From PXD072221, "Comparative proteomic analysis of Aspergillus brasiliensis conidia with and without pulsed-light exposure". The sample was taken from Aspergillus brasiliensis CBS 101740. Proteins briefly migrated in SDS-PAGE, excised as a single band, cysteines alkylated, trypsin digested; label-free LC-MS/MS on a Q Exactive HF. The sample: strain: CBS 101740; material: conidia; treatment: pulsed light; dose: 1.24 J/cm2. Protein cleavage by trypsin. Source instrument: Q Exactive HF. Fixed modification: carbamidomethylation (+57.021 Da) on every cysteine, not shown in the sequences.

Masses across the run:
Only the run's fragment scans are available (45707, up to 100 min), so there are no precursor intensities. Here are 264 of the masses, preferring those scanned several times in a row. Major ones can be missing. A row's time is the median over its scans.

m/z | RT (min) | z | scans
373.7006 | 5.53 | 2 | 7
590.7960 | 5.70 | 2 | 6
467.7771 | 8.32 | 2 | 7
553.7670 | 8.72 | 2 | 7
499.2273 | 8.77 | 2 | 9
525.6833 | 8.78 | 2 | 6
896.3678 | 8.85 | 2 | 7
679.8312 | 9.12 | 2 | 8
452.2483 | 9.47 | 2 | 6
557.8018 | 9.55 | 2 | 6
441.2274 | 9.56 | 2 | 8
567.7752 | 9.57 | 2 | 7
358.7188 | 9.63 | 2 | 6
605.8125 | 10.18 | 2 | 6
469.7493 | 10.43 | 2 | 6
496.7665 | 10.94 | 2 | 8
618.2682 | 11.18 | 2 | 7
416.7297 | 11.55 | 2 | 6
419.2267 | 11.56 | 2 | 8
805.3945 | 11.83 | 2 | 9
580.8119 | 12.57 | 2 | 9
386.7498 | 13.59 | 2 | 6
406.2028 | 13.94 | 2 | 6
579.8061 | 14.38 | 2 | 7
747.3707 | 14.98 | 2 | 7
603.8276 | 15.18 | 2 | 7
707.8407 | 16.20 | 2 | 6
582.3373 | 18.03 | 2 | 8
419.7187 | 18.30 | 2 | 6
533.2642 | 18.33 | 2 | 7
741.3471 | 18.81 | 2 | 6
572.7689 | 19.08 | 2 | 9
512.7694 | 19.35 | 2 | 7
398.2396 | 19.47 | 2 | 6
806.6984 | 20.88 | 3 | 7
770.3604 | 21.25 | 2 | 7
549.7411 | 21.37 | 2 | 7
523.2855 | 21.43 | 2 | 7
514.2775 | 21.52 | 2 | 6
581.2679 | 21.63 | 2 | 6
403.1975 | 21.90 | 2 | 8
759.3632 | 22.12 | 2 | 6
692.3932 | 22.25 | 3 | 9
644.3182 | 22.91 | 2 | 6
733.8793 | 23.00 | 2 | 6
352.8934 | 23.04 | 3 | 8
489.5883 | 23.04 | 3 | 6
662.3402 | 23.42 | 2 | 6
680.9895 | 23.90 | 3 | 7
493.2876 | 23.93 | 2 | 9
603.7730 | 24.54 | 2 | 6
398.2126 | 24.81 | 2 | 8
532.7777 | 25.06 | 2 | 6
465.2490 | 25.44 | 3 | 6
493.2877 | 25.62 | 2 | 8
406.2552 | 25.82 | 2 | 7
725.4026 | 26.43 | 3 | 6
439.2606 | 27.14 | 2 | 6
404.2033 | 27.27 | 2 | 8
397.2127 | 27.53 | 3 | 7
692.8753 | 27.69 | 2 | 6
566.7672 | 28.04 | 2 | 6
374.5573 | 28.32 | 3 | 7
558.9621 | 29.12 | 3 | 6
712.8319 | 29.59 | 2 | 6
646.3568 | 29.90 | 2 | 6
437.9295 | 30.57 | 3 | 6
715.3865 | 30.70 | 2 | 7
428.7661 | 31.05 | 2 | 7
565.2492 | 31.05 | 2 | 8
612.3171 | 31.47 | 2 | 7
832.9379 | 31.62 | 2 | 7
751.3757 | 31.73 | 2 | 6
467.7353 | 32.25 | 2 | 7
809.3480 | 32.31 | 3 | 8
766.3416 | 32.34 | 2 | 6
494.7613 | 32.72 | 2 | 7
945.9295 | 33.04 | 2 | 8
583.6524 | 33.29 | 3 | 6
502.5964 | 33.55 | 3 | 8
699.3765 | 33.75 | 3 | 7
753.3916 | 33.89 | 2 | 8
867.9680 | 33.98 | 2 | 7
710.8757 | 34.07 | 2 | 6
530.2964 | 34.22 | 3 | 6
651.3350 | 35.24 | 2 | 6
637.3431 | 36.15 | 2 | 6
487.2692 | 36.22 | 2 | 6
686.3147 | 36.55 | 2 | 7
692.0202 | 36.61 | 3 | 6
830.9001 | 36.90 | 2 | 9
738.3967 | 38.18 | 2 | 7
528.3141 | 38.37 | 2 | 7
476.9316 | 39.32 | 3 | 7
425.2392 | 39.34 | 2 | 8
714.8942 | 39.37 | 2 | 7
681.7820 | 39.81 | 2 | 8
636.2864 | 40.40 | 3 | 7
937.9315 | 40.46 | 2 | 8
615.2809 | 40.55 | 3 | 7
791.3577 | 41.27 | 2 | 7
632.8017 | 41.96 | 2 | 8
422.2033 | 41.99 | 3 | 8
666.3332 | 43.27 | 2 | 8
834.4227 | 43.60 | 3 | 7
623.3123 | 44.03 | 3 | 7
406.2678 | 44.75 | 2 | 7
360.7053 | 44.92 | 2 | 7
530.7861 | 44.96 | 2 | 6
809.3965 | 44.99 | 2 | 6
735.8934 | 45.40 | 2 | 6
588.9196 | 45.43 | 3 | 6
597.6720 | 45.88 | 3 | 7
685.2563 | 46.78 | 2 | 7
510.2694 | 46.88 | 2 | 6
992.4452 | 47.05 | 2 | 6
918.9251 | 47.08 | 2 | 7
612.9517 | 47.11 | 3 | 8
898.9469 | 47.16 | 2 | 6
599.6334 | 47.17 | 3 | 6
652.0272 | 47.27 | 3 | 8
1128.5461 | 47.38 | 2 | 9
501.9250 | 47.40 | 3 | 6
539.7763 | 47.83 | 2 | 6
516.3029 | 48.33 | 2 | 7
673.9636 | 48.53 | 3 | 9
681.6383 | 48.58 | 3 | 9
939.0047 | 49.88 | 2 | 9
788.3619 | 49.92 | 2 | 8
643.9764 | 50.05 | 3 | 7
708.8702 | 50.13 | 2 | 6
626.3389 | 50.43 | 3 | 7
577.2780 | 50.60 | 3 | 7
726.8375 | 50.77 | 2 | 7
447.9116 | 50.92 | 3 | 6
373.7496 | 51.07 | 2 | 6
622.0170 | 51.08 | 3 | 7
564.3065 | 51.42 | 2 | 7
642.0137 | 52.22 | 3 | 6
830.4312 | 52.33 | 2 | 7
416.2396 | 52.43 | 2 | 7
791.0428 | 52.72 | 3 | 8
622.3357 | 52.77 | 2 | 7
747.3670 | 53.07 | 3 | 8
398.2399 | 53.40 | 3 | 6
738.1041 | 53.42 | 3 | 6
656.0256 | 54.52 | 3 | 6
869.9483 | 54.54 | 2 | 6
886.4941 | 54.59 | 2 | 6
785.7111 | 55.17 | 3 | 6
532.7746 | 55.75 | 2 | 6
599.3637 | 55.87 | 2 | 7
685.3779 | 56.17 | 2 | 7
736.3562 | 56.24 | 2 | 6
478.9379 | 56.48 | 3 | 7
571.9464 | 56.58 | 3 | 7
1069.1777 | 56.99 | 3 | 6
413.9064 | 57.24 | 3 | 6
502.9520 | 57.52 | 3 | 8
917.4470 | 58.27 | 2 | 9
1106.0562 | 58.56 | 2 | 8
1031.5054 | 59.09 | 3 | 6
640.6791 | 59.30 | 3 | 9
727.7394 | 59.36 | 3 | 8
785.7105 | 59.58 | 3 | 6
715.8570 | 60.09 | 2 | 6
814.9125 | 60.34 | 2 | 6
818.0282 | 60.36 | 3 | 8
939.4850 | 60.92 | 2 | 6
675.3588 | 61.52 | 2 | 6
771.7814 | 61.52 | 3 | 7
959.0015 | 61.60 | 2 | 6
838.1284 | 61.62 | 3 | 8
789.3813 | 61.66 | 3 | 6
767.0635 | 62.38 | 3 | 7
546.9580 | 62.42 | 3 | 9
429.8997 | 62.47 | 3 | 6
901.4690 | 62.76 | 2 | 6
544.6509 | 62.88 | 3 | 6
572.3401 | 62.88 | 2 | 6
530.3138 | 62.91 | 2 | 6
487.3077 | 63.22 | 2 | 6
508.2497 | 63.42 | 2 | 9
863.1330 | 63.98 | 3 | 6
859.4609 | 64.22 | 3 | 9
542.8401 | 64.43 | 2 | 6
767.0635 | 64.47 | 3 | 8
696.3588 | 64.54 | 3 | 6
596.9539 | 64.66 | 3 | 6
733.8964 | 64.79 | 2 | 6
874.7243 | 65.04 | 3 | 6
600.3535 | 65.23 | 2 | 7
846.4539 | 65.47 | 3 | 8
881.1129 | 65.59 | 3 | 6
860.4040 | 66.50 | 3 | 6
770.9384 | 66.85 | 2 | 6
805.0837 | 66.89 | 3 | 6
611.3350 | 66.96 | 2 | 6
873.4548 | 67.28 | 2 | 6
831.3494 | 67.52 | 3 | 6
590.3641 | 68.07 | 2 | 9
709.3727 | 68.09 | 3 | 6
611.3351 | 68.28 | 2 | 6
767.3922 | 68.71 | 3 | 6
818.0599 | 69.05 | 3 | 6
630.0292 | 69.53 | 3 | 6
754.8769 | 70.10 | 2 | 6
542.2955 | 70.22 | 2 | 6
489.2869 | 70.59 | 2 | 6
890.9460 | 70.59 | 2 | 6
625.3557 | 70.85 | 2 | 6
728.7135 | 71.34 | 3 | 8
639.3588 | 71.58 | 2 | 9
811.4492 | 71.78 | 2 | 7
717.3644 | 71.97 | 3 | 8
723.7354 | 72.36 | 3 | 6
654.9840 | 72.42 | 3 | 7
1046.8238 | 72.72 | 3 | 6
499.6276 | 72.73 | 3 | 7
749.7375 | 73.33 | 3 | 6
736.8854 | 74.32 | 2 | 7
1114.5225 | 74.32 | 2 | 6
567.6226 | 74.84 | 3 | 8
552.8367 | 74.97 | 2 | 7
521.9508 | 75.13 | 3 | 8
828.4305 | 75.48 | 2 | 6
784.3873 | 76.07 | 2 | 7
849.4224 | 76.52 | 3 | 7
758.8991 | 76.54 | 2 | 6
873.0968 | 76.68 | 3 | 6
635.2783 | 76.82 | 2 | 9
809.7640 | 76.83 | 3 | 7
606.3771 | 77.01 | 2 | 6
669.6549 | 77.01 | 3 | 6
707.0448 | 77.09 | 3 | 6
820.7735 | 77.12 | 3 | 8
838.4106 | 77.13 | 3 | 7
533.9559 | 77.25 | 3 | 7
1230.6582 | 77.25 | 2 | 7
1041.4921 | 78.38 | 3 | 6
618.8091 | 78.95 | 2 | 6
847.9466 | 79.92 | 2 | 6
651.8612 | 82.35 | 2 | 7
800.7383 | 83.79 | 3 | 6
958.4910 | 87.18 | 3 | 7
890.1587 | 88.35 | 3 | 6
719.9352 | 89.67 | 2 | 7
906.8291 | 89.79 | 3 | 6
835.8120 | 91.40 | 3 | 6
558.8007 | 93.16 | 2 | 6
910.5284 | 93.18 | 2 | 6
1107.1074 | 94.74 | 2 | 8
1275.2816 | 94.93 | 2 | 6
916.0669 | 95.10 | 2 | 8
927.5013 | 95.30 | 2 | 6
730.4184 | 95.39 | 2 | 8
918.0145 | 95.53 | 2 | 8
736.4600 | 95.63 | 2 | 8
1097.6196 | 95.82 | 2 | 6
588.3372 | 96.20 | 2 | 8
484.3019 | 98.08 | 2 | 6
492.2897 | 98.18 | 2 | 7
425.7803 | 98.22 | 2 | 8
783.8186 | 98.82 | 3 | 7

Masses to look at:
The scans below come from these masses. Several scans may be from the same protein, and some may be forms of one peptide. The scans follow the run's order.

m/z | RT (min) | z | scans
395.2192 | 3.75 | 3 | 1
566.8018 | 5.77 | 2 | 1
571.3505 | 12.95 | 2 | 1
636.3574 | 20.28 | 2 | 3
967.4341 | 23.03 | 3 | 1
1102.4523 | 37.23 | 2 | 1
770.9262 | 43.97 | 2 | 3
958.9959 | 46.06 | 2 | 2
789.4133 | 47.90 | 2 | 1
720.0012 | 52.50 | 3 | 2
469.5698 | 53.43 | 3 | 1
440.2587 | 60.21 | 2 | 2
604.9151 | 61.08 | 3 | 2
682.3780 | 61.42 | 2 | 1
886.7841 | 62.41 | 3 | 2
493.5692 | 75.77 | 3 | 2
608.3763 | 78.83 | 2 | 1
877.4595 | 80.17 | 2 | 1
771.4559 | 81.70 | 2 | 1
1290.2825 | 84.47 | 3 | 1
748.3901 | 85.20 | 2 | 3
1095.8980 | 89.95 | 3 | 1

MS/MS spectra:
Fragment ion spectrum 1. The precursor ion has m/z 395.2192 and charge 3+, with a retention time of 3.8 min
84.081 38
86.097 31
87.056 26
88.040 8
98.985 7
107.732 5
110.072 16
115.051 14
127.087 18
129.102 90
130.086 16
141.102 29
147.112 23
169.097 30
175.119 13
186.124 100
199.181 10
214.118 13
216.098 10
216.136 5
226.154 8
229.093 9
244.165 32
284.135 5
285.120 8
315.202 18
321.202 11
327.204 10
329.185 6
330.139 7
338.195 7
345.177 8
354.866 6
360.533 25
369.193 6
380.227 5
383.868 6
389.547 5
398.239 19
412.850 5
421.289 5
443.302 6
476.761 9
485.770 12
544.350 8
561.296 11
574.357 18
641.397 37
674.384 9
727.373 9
Peptide matches:
1. NVGGNTPTKAPK, probability 0.99
Source protein: Catalase (ASPBRDRAFT_35995, A0A1L9UYS1)
Assignments: 84.081: imm K-NH3, 87.056: a1, 129.102: y1-H2O, 130.086: y1-NH3, 147.112: y1, 186.124: a2, 214.118: b2, 226.154: y2-H2O, 229.093: internal GGN, 244.165: y2, 315.202: y3, 321.202: y6²⁺, 327.204: internal PTK, 330.139: internal GGNT, 389.547: prec-NH3³⁺, 398.239: internal PTKA, 443.302: y4, 476.761: y10-H2O²⁺, 485.770: y10²⁺, 544.350: y5, 641.397: y6

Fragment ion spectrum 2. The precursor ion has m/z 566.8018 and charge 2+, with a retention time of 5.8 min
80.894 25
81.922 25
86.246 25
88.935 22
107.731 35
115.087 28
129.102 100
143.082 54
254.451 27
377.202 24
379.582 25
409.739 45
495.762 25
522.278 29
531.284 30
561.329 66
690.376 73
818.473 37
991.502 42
Peptide matches:
1. AAGDKEAITTR, probability 0.99
Source protein: asparagine--tRNA ligase (ASPBRDRAFT_37760, A0A1L9UV53)
Assignments: 115.087: a2, 143.082: b2, 409.739: y7²⁺, 495.762: y9²⁺, 522.278: y10-H2O²⁺, 531.284: y10²⁺, 561.329: y5, 690.376: y6, 818.473: y7

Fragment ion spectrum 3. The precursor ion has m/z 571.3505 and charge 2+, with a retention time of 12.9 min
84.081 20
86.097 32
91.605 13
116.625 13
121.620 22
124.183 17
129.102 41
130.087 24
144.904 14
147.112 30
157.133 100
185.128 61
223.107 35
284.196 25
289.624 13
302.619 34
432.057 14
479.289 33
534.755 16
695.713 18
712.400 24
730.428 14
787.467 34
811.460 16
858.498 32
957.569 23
Peptide matches:
1. AIVAGKEQVVK, probability 0.90
Source protein: Cupin type-2 domain-containing protein (ASPBRDRAFT_40727, A0A1L9UN04)
Assignments: 84.081: imm K-NH3, 86.097: imm L/I, 129.102: y1-H2O, 130.087: y1-NH3, 147.112: y1, 157.133: a2, 185.128: b2, 284.196: b3, 479.289: y9²⁺, 787.467: y7, 858.498: y8, 957.569: y9

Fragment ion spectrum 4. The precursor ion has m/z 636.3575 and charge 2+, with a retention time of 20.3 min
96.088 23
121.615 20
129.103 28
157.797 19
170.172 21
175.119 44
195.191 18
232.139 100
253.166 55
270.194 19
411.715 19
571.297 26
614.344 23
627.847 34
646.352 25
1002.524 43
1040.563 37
Peptide matches:
1. LREEAELKAGR, probability 0.60
2. other, probability 0.40
Source protein: Mitochondrial import inner membrane translocase subunit TIM44 (ASPBRDRAFT_122433, A0A1L9UQH9), if the peptide is right
Assignments: 175.119: y1, 232.139: y2, 253.166: b2-NH3, 270.194: b2, 571.297: y10-NH3²⁺, 627.847: prec-NH3²⁺, 1002.524: y9, 1040.563: b9

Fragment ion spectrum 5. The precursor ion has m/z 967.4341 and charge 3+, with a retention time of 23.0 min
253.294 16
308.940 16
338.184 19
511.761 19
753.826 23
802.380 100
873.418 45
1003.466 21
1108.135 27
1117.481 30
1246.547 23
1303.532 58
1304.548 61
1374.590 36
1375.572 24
Peptide matches:
1. TVHQTKAEGDAQEEAGEDEAPEWSQR as its M+2 isotope, probability 0.90
Source protein: Cupin type-2 domain-containing protein (ASPBRDRAFT_40727, A0A1L9UN04)
Assignments: 338.184: b3, 802.380: y6, 873.418: y7, 1117.481: y9, 1246.547: y10, 1303.532: y11, 1374.590: y12

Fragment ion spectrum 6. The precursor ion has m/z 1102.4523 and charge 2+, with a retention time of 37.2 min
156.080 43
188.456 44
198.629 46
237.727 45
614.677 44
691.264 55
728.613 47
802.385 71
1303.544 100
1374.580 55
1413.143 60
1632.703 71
Peptide matches:
1. AEGDAQEEAGEDEAPEWSQR, probability 0.60
2. other, probability 0.40
Source protein: Cupin type-2 domain-containing protein (ASPBRDRAFT_40727, A0A1L9UN04), if the peptide is right
Assignments: 802.385: y6, 1303.544: y11, 1374.580: y12, 1632.703: y14

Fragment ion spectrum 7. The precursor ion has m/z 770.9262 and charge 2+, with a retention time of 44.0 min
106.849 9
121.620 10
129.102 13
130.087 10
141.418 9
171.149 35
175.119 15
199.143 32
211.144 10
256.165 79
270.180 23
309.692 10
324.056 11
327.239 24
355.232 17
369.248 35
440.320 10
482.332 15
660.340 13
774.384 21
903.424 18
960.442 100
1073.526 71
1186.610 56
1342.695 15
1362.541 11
Peptide matches:
1. VVGVLLGENSGQNVR, probability 0.99
Source protein: MPN domain-containing protein (ASPBRDRAFT_123548, A0A1L9UMY9)
Assignments: 171.149: a2, 175.119: y1, 199.143: b2, 256.165: b3, 270.180: internal GVL, 327.239: a4, 355.232: b4, 369.248: internal VGVL, 660.340: y6, 774.384: y7, 903.424: y8, 960.442: y9, 1073.526: y10, 1186.610: y11, 1342.695: y13

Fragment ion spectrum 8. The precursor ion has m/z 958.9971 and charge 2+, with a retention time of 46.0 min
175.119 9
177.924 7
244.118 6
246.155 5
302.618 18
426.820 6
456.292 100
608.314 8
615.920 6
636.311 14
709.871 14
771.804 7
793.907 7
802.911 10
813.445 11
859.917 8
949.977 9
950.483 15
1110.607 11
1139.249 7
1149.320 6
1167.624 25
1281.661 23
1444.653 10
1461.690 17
Peptide matches:
1. VVDGQHNGPSLLEDPIAR, probability 0.99
Source protein: Catalase (ASPBRDRAFT_35995, A0A1L9UYS1)
Assignments: 175.119: y1, 246.155: y2, 456.292: y4, 608.314: a6, 636.311: b6, 709.871: y13²⁺, 793.907: y15-NH3²⁺, 813.445: y7, 859.917: y16²⁺, 949.977: prec-H2O²⁺, 950.483: prec-NH3²⁺, 1110.607: y10, 1167.624: y11, 1281.661: y12, 1444.653: b14-NH3, 1461.690: b14

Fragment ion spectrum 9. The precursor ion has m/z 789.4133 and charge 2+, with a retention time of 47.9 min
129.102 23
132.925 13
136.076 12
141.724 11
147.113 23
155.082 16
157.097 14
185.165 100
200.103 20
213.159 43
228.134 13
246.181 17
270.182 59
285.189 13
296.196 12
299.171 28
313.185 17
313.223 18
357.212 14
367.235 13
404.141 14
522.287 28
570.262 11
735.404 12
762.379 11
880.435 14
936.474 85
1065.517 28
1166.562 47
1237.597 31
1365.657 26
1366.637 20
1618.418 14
Peptide matches:
1. LVGAATEGGSNVFEVK, probability 0.99
Source protein: Aspartate--tRNA ligase, cytoplasmic (ASPBRDRAFT_123323, A0A1L9ULU7)
Assignments: 129.102: y1-H2O, 147.113: y1, 157.097: internal VG, 185.165: a2, 200.103: internal GAA, 213.159: b2, 228.134: internal VGA, 246.181: y2, 270.182: b3, 299.171: internal VGAA, 357.212: y3-H2O, 522.287: y4, 735.404: y6, 936.474: y9, 1065.517: y10, 1166.562: y11, 1237.597: y12, 1365.657: y14

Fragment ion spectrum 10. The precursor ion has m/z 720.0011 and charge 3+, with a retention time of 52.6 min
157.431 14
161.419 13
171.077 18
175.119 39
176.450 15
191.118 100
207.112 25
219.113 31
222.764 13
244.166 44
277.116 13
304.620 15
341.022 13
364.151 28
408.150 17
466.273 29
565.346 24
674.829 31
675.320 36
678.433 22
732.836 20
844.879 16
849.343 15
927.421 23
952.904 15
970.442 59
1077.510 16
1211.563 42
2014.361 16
Peptide matches:
1. AFSFELDHCDEEIVYKR, probability 0.90
Source protein: Catalase (ASPBRDRAFT_35995, A0A1L9UYS1)
Assignments: 175.119: y1, 191.118: a2, 219.113: b2, 277.116: internal FE, 364.151: internal SFE, 466.273: y3, 565.346: y4, 674.829: y10²⁺, 678.433: y5, 844.879: y13-NH3²⁺, 970.442: y15²⁺, 1211.563: y9

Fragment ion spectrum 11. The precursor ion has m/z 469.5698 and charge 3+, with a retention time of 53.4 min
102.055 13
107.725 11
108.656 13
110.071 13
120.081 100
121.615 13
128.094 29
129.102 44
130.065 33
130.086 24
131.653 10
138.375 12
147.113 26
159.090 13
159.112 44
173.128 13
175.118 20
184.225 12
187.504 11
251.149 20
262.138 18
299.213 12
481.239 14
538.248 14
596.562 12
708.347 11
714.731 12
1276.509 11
Peptide matches:
1. HLTEFAGLDFEK, probability 0.90
Source protein: Aspartate--tRNA ligase, cytoplasmic (ASPBRDRAFT_123323, A0A1L9ULU7)
Assignments: 102.055: imm E, 110.071: imm H, 120.081: imm F, 129.102: y1-H2O, 130.086: y1-NH3, 147.113: y1, 251.149: b2, 481.239: b4, 538.248: y4, 708.347: y6

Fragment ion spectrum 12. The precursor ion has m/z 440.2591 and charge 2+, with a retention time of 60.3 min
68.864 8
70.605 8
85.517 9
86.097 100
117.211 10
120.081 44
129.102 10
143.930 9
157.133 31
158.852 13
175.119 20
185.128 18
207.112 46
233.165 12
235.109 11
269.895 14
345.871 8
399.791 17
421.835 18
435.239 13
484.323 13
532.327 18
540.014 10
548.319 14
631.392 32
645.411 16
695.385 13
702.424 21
Peptide matches:
1. LAFLM(ox)LR, probability 0.95
Source protein: Aspartate--tRNA ligase, cytoplasmic (ASPBRDRAFT_123323, A0A1L9ULU7)
Assignments: 86.097: imm L/I, 120.081: imm F, 157.133: a2, 175.119: y1, 185.128: b2, 435.239: y3, 484.323: y4-CH4SO, 548.319: y4, 631.392: y5-CH4SO, 695.385: y5, 702.424: y6-CH4SO

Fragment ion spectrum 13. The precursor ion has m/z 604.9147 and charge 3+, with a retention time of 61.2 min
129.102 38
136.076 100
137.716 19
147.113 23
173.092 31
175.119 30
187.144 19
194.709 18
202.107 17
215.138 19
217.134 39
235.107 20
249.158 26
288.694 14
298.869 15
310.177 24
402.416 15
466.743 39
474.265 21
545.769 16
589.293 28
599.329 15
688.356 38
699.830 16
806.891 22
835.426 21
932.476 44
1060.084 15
Peptide matches: unknown

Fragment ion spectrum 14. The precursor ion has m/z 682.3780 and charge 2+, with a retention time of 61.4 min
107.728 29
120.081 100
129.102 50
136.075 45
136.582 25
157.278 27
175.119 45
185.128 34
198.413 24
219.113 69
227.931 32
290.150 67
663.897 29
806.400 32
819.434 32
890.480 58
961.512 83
Peptide matches:
1. FAALAANAFIAQR, probability 0.99
Source protein: Phosphoglucomutase (ASPBRDRAFT_54541, A0A1L9UM74)
Assignments: 120.081: imm F, 175.119: y1, 185.128: internal AL, 219.113: b2, 290.150: b3, 819.434: y7, 890.480: y8, 961.512: y9

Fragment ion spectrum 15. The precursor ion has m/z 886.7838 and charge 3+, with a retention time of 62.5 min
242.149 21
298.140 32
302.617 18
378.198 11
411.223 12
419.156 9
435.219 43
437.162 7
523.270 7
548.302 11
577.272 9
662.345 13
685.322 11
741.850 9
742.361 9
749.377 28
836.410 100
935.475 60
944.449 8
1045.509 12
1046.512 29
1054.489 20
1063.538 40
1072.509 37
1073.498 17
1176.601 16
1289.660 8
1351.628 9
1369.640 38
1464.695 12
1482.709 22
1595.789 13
Peptide matches:
1. ESYGVVTAHGAPAELLQVSSNIGSGSK, probability 0.99
Source protein: Catalase (ASPBRDRAFT_35995, A0A1L9UYS1)
Assignments: 242.149: internal LQ, 298.140: internal PAE, 378.198: y4, 411.223: internal PAEL, 419.156: b4-H2O, 435.219: y5, 437.162: b4, 523.270: y11-H2O²⁺, 548.302: y6, 662.345: y7, 685.322: b14²⁺, 741.850: b15²⁺, 749.377: y8, 836.410: y9, 935.475: y10, 944.449: b9, 1045.509: y11-H2O, 1046.512: y11-NH3, 1054.489: b11-H2O, 1063.538: y11, 1072.509: b11, 1176.601: y12, 1351.628: b14-H2O, 1369.640: b14, 1464.695: b15-H2O, 1482.709: b15, 1595.789: b16

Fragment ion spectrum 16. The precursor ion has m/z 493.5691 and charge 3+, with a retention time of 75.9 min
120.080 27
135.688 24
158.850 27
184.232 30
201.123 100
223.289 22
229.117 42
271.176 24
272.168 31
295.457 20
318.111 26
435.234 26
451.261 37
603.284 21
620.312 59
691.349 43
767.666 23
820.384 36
Peptide matches:
1. DLMDAIEAGQYPR, probability 0.99
Source protein: Catalase (ASPBRDRAFT_35995, A0A1L9UYS1)
Assignments: 201.123: a2, 229.117: b2, 272.168: y2, 318.111: internal MDA, 435.234: y3, 603.284: y5-NH3, 620.312: y5, 691.349: y6, 820.384: y7

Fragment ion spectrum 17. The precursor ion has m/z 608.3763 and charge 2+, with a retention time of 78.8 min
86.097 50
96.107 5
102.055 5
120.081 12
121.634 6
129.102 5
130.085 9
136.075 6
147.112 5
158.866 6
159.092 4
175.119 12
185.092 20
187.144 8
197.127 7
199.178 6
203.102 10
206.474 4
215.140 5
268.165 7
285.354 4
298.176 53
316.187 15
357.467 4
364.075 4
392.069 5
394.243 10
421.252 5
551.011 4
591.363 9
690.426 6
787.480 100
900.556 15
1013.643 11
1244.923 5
Peptide matches:
1. TTLLPVAVFVR, probability 0.99
Source protein: V-type proton ATPase subunit H (ASPBRDRAFT_41634, A0A1L9UQP6)
Assignments: 86.097: imm L/I, 120.081: imm F, 175.119: y1, 185.092: b2-H2O, 187.144: internal TL-CO, 197.127: internal PV, 203.102: b2, 215.140: internal TL, 268.165: internal PVA, 298.176: b3-H2O, 316.187: b3, 394.243: y7²⁺, 421.252: y3, 591.363: y5, 690.426: y6, 787.480: y7, 900.556: y8, 1013.643: y9

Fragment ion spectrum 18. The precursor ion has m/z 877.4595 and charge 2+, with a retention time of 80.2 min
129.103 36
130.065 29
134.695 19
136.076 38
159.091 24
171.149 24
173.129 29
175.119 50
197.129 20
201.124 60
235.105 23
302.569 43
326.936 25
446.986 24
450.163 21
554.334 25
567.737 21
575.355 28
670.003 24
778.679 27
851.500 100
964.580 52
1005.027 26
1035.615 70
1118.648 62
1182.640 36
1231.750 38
Peptide matches:
1. TNDQLM(ox)AIYLSSLIR, probability 0.90
Source protein: MPN domain-containing protein (ASPBRDRAFT_123548, A0A1L9UMY9)
Assignments: 136.076: imm Y, 175.119: y1, 575.355: y5, 851.500: y7, 964.580: y8, 1035.615: y9, 1118.648: y10-CH4SO, 1182.640: y10

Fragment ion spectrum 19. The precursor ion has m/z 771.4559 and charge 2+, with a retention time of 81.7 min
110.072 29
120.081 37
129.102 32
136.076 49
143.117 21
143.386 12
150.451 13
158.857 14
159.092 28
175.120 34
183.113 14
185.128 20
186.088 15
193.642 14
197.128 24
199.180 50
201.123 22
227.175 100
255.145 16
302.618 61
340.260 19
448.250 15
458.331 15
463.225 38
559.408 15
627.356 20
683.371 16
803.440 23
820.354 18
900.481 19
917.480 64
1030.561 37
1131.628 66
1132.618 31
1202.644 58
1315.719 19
Peptide matches:
1. LLLATLNNLLSSNR, probability 0.99
Source protein: V-type proton ATPase subunit H (ASPBRDRAFT_41634, A0A1L9UQP6)
Assignments: 175.120: y1, 183.113: internal LS-H2O, 185.128: internal LA, 199.180: a2, 201.123: internal LS, 227.175: b2, 340.260: b3, 463.225: y4, 803.440: y7, 917.480: y8, 1030.561: y9, 1131.628: y10, 1202.644: y11, 1315.719: y12

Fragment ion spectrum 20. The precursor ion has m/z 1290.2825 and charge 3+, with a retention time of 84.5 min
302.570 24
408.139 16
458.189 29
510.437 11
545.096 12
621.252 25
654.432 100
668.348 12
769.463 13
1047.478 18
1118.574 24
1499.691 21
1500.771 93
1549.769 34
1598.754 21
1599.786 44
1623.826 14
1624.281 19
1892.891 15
Peptide matches:
1. NVDEYFPQTEQVAFCTSHIVPGIDFSDDPLLVGR as its M+3 isotope, probability 0.55
2. other, probability 0.45
Source protein: Catalase (ASPBRDRAFT_35995, A0A1L9UYS1), if the peptide is right
Assignments: 408.139: internal DEY, 458.189: b4, 621.252: b5, 654.432: y6, 769.463: y7, 1500.771: y14, 1549.769: y28²⁺

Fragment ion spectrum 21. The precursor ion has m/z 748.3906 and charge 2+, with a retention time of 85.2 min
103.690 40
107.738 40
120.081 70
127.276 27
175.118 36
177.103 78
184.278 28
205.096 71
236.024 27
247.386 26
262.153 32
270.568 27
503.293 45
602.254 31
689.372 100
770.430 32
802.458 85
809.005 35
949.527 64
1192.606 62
Peptide matches:
1. GFVDQFIWQISR, probability 0.99
Source protein: Catalase (ASPBRDRAFT_35995, A0A1L9UYS1)
Assignments: 120.081: imm F, 175.118: y1, 177.103: a2, 205.096: b2, 262.153: y2, 503.293: y4, 689.372: y5, 802.458: y6, 949.527: y7, 1192.606: y9

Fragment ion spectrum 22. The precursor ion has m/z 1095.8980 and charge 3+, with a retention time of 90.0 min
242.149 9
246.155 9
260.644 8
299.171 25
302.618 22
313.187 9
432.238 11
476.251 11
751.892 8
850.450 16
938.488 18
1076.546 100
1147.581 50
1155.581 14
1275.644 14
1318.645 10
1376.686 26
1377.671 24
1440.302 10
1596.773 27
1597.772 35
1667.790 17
Peptide matches: unassigned
Part of the spectrum fits: NALQLESTVAGAYIALAGYTQAPEASFLWAR [z=3] - 246.155: y2, 299.171: b3, 432.238: y3, 1076.546: y9, 1275.644: y11, 1596.773: y14

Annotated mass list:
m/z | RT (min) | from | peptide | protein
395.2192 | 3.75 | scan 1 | NVGGNTPTKAPK | Catalase (A0A1L9UYS1)
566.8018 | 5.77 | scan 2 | AAGDKEAITTR | asparagine--tRNA ligase (A0A1L9UV53)
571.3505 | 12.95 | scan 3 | AIVAGKEQVVK | Cupin type-2 domain-containing protein (A0A1L9UN04)
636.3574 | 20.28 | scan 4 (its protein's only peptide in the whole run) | LREEAELKAGR (uncertain) | Mitochondrial import inner membrane translocase subunit TIM44 (A0A1L9UQH9), if the peptide is right (rests on one peptide)
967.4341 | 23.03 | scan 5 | TVHQTKAEGDAQEEAGEDEAPEWSQR as its M+2 isotope | Cupin type-2 domain-containing protein (A0A1L9UN04)
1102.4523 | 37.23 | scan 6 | AEGDAQEEAGEDEAPEWSQR (uncertain) | Cupin type-2 domain-containing protein (A0A1L9UN04), if the peptide is right
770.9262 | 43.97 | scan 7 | VVGVLLGENSGQNVR | MPN domain-containing protein (A0A1L9UMY9)
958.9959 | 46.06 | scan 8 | VVDGQHNGPSLLEDPIAR | Catalase (A0A1L9UYS1)
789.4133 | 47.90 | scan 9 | LVGAATEGGSNVFEVK | Aspartate--tRNA ligase, cytoplasmic (A0A1L9ULU7)
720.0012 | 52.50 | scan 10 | AFSFELDHCDEEIVYKR | Catalase (A0A1L9UYS1)
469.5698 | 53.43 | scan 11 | HLTEFAGLDFEK | Aspartate--tRNA ligase, cytoplasmic (A0A1L9ULU7)
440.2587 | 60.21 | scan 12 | LAFLM(ox)LR | Aspartate--tRNA ligase, cytoplasmic (A0A1L9ULU7)
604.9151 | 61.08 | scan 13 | unknown | -
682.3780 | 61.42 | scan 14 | FAALAANAFIAQR | Phosphoglucomutase (A0A1L9UM74)
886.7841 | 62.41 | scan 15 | ESYGVVTAHGAPAELLQVSSNIGSGSK | Catalase (A0A1L9UYS1)
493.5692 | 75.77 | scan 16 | DLMDAIEAGQYPR | Catalase (A0A1L9UYS1)
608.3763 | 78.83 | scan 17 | TTLLPVAVFVR | V-type proton ATPase subunit H (A0A1L9UQP6)
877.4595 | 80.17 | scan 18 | TNDQLM(ox)AIYLSSLIR | MPN domain-containing protein (A0A1L9UMY9)
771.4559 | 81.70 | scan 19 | LLLATLNNLLSSNR | V-type proton ATPase subunit H (A0A1L9UQP6)
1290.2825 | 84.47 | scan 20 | NVDEYFPQTEQVAFCTSHIVPGIDFSDDPLLVGR as its M+3 isotope (uncertain) | Catalase (A0A1L9UYS1), if the peptide is right
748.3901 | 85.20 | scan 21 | GFVDQFIWQISR | Catalase (A0A1L9UYS1)
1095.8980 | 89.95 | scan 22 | unknown | -

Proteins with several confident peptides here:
- Scans 1, 8, 10, 15, 16 and 21: 6 peptides of Catalase (ASPBRDRAFT_35995, A0A1L9UYS1). These scans cover residues 45-62, 272-284, 473-489, 508-519 and 668-706 of its 723 residues. Scan 20 may belong here too.
- Scans 3 and 5: 2 peptides of Cupin type-2 domain-containing protein (ASPBRDRAFT_40727, A0A1L9UN04). These scans cover residues 53-63 and 101-126 of its 140 residues. Scan 6 may belong here too.
- Scans 7 and 18: 2 peptides of MPN domain-containing protein (ASPBRDRAFT_123548, A0A1L9UMY9). These scans cover residues 41-55 and 276-290 of its 356 residues.
- Scans 9, 11 and 12: 3 peptides of Aspartate--tRNA ligase, cytoplasmic (ASPBRDRAFT_123323, A0A1L9ULU7). These scans cover residues 117-123, 272-287 and 331-342 of its 559 residues.
- Scans 17 and 19: 2 peptides of V-type proton ATPase subunit H (ASPBRDRAFT_41634, A0A1L9UQP6). These scans cover residues 298-322 of its 478 residues.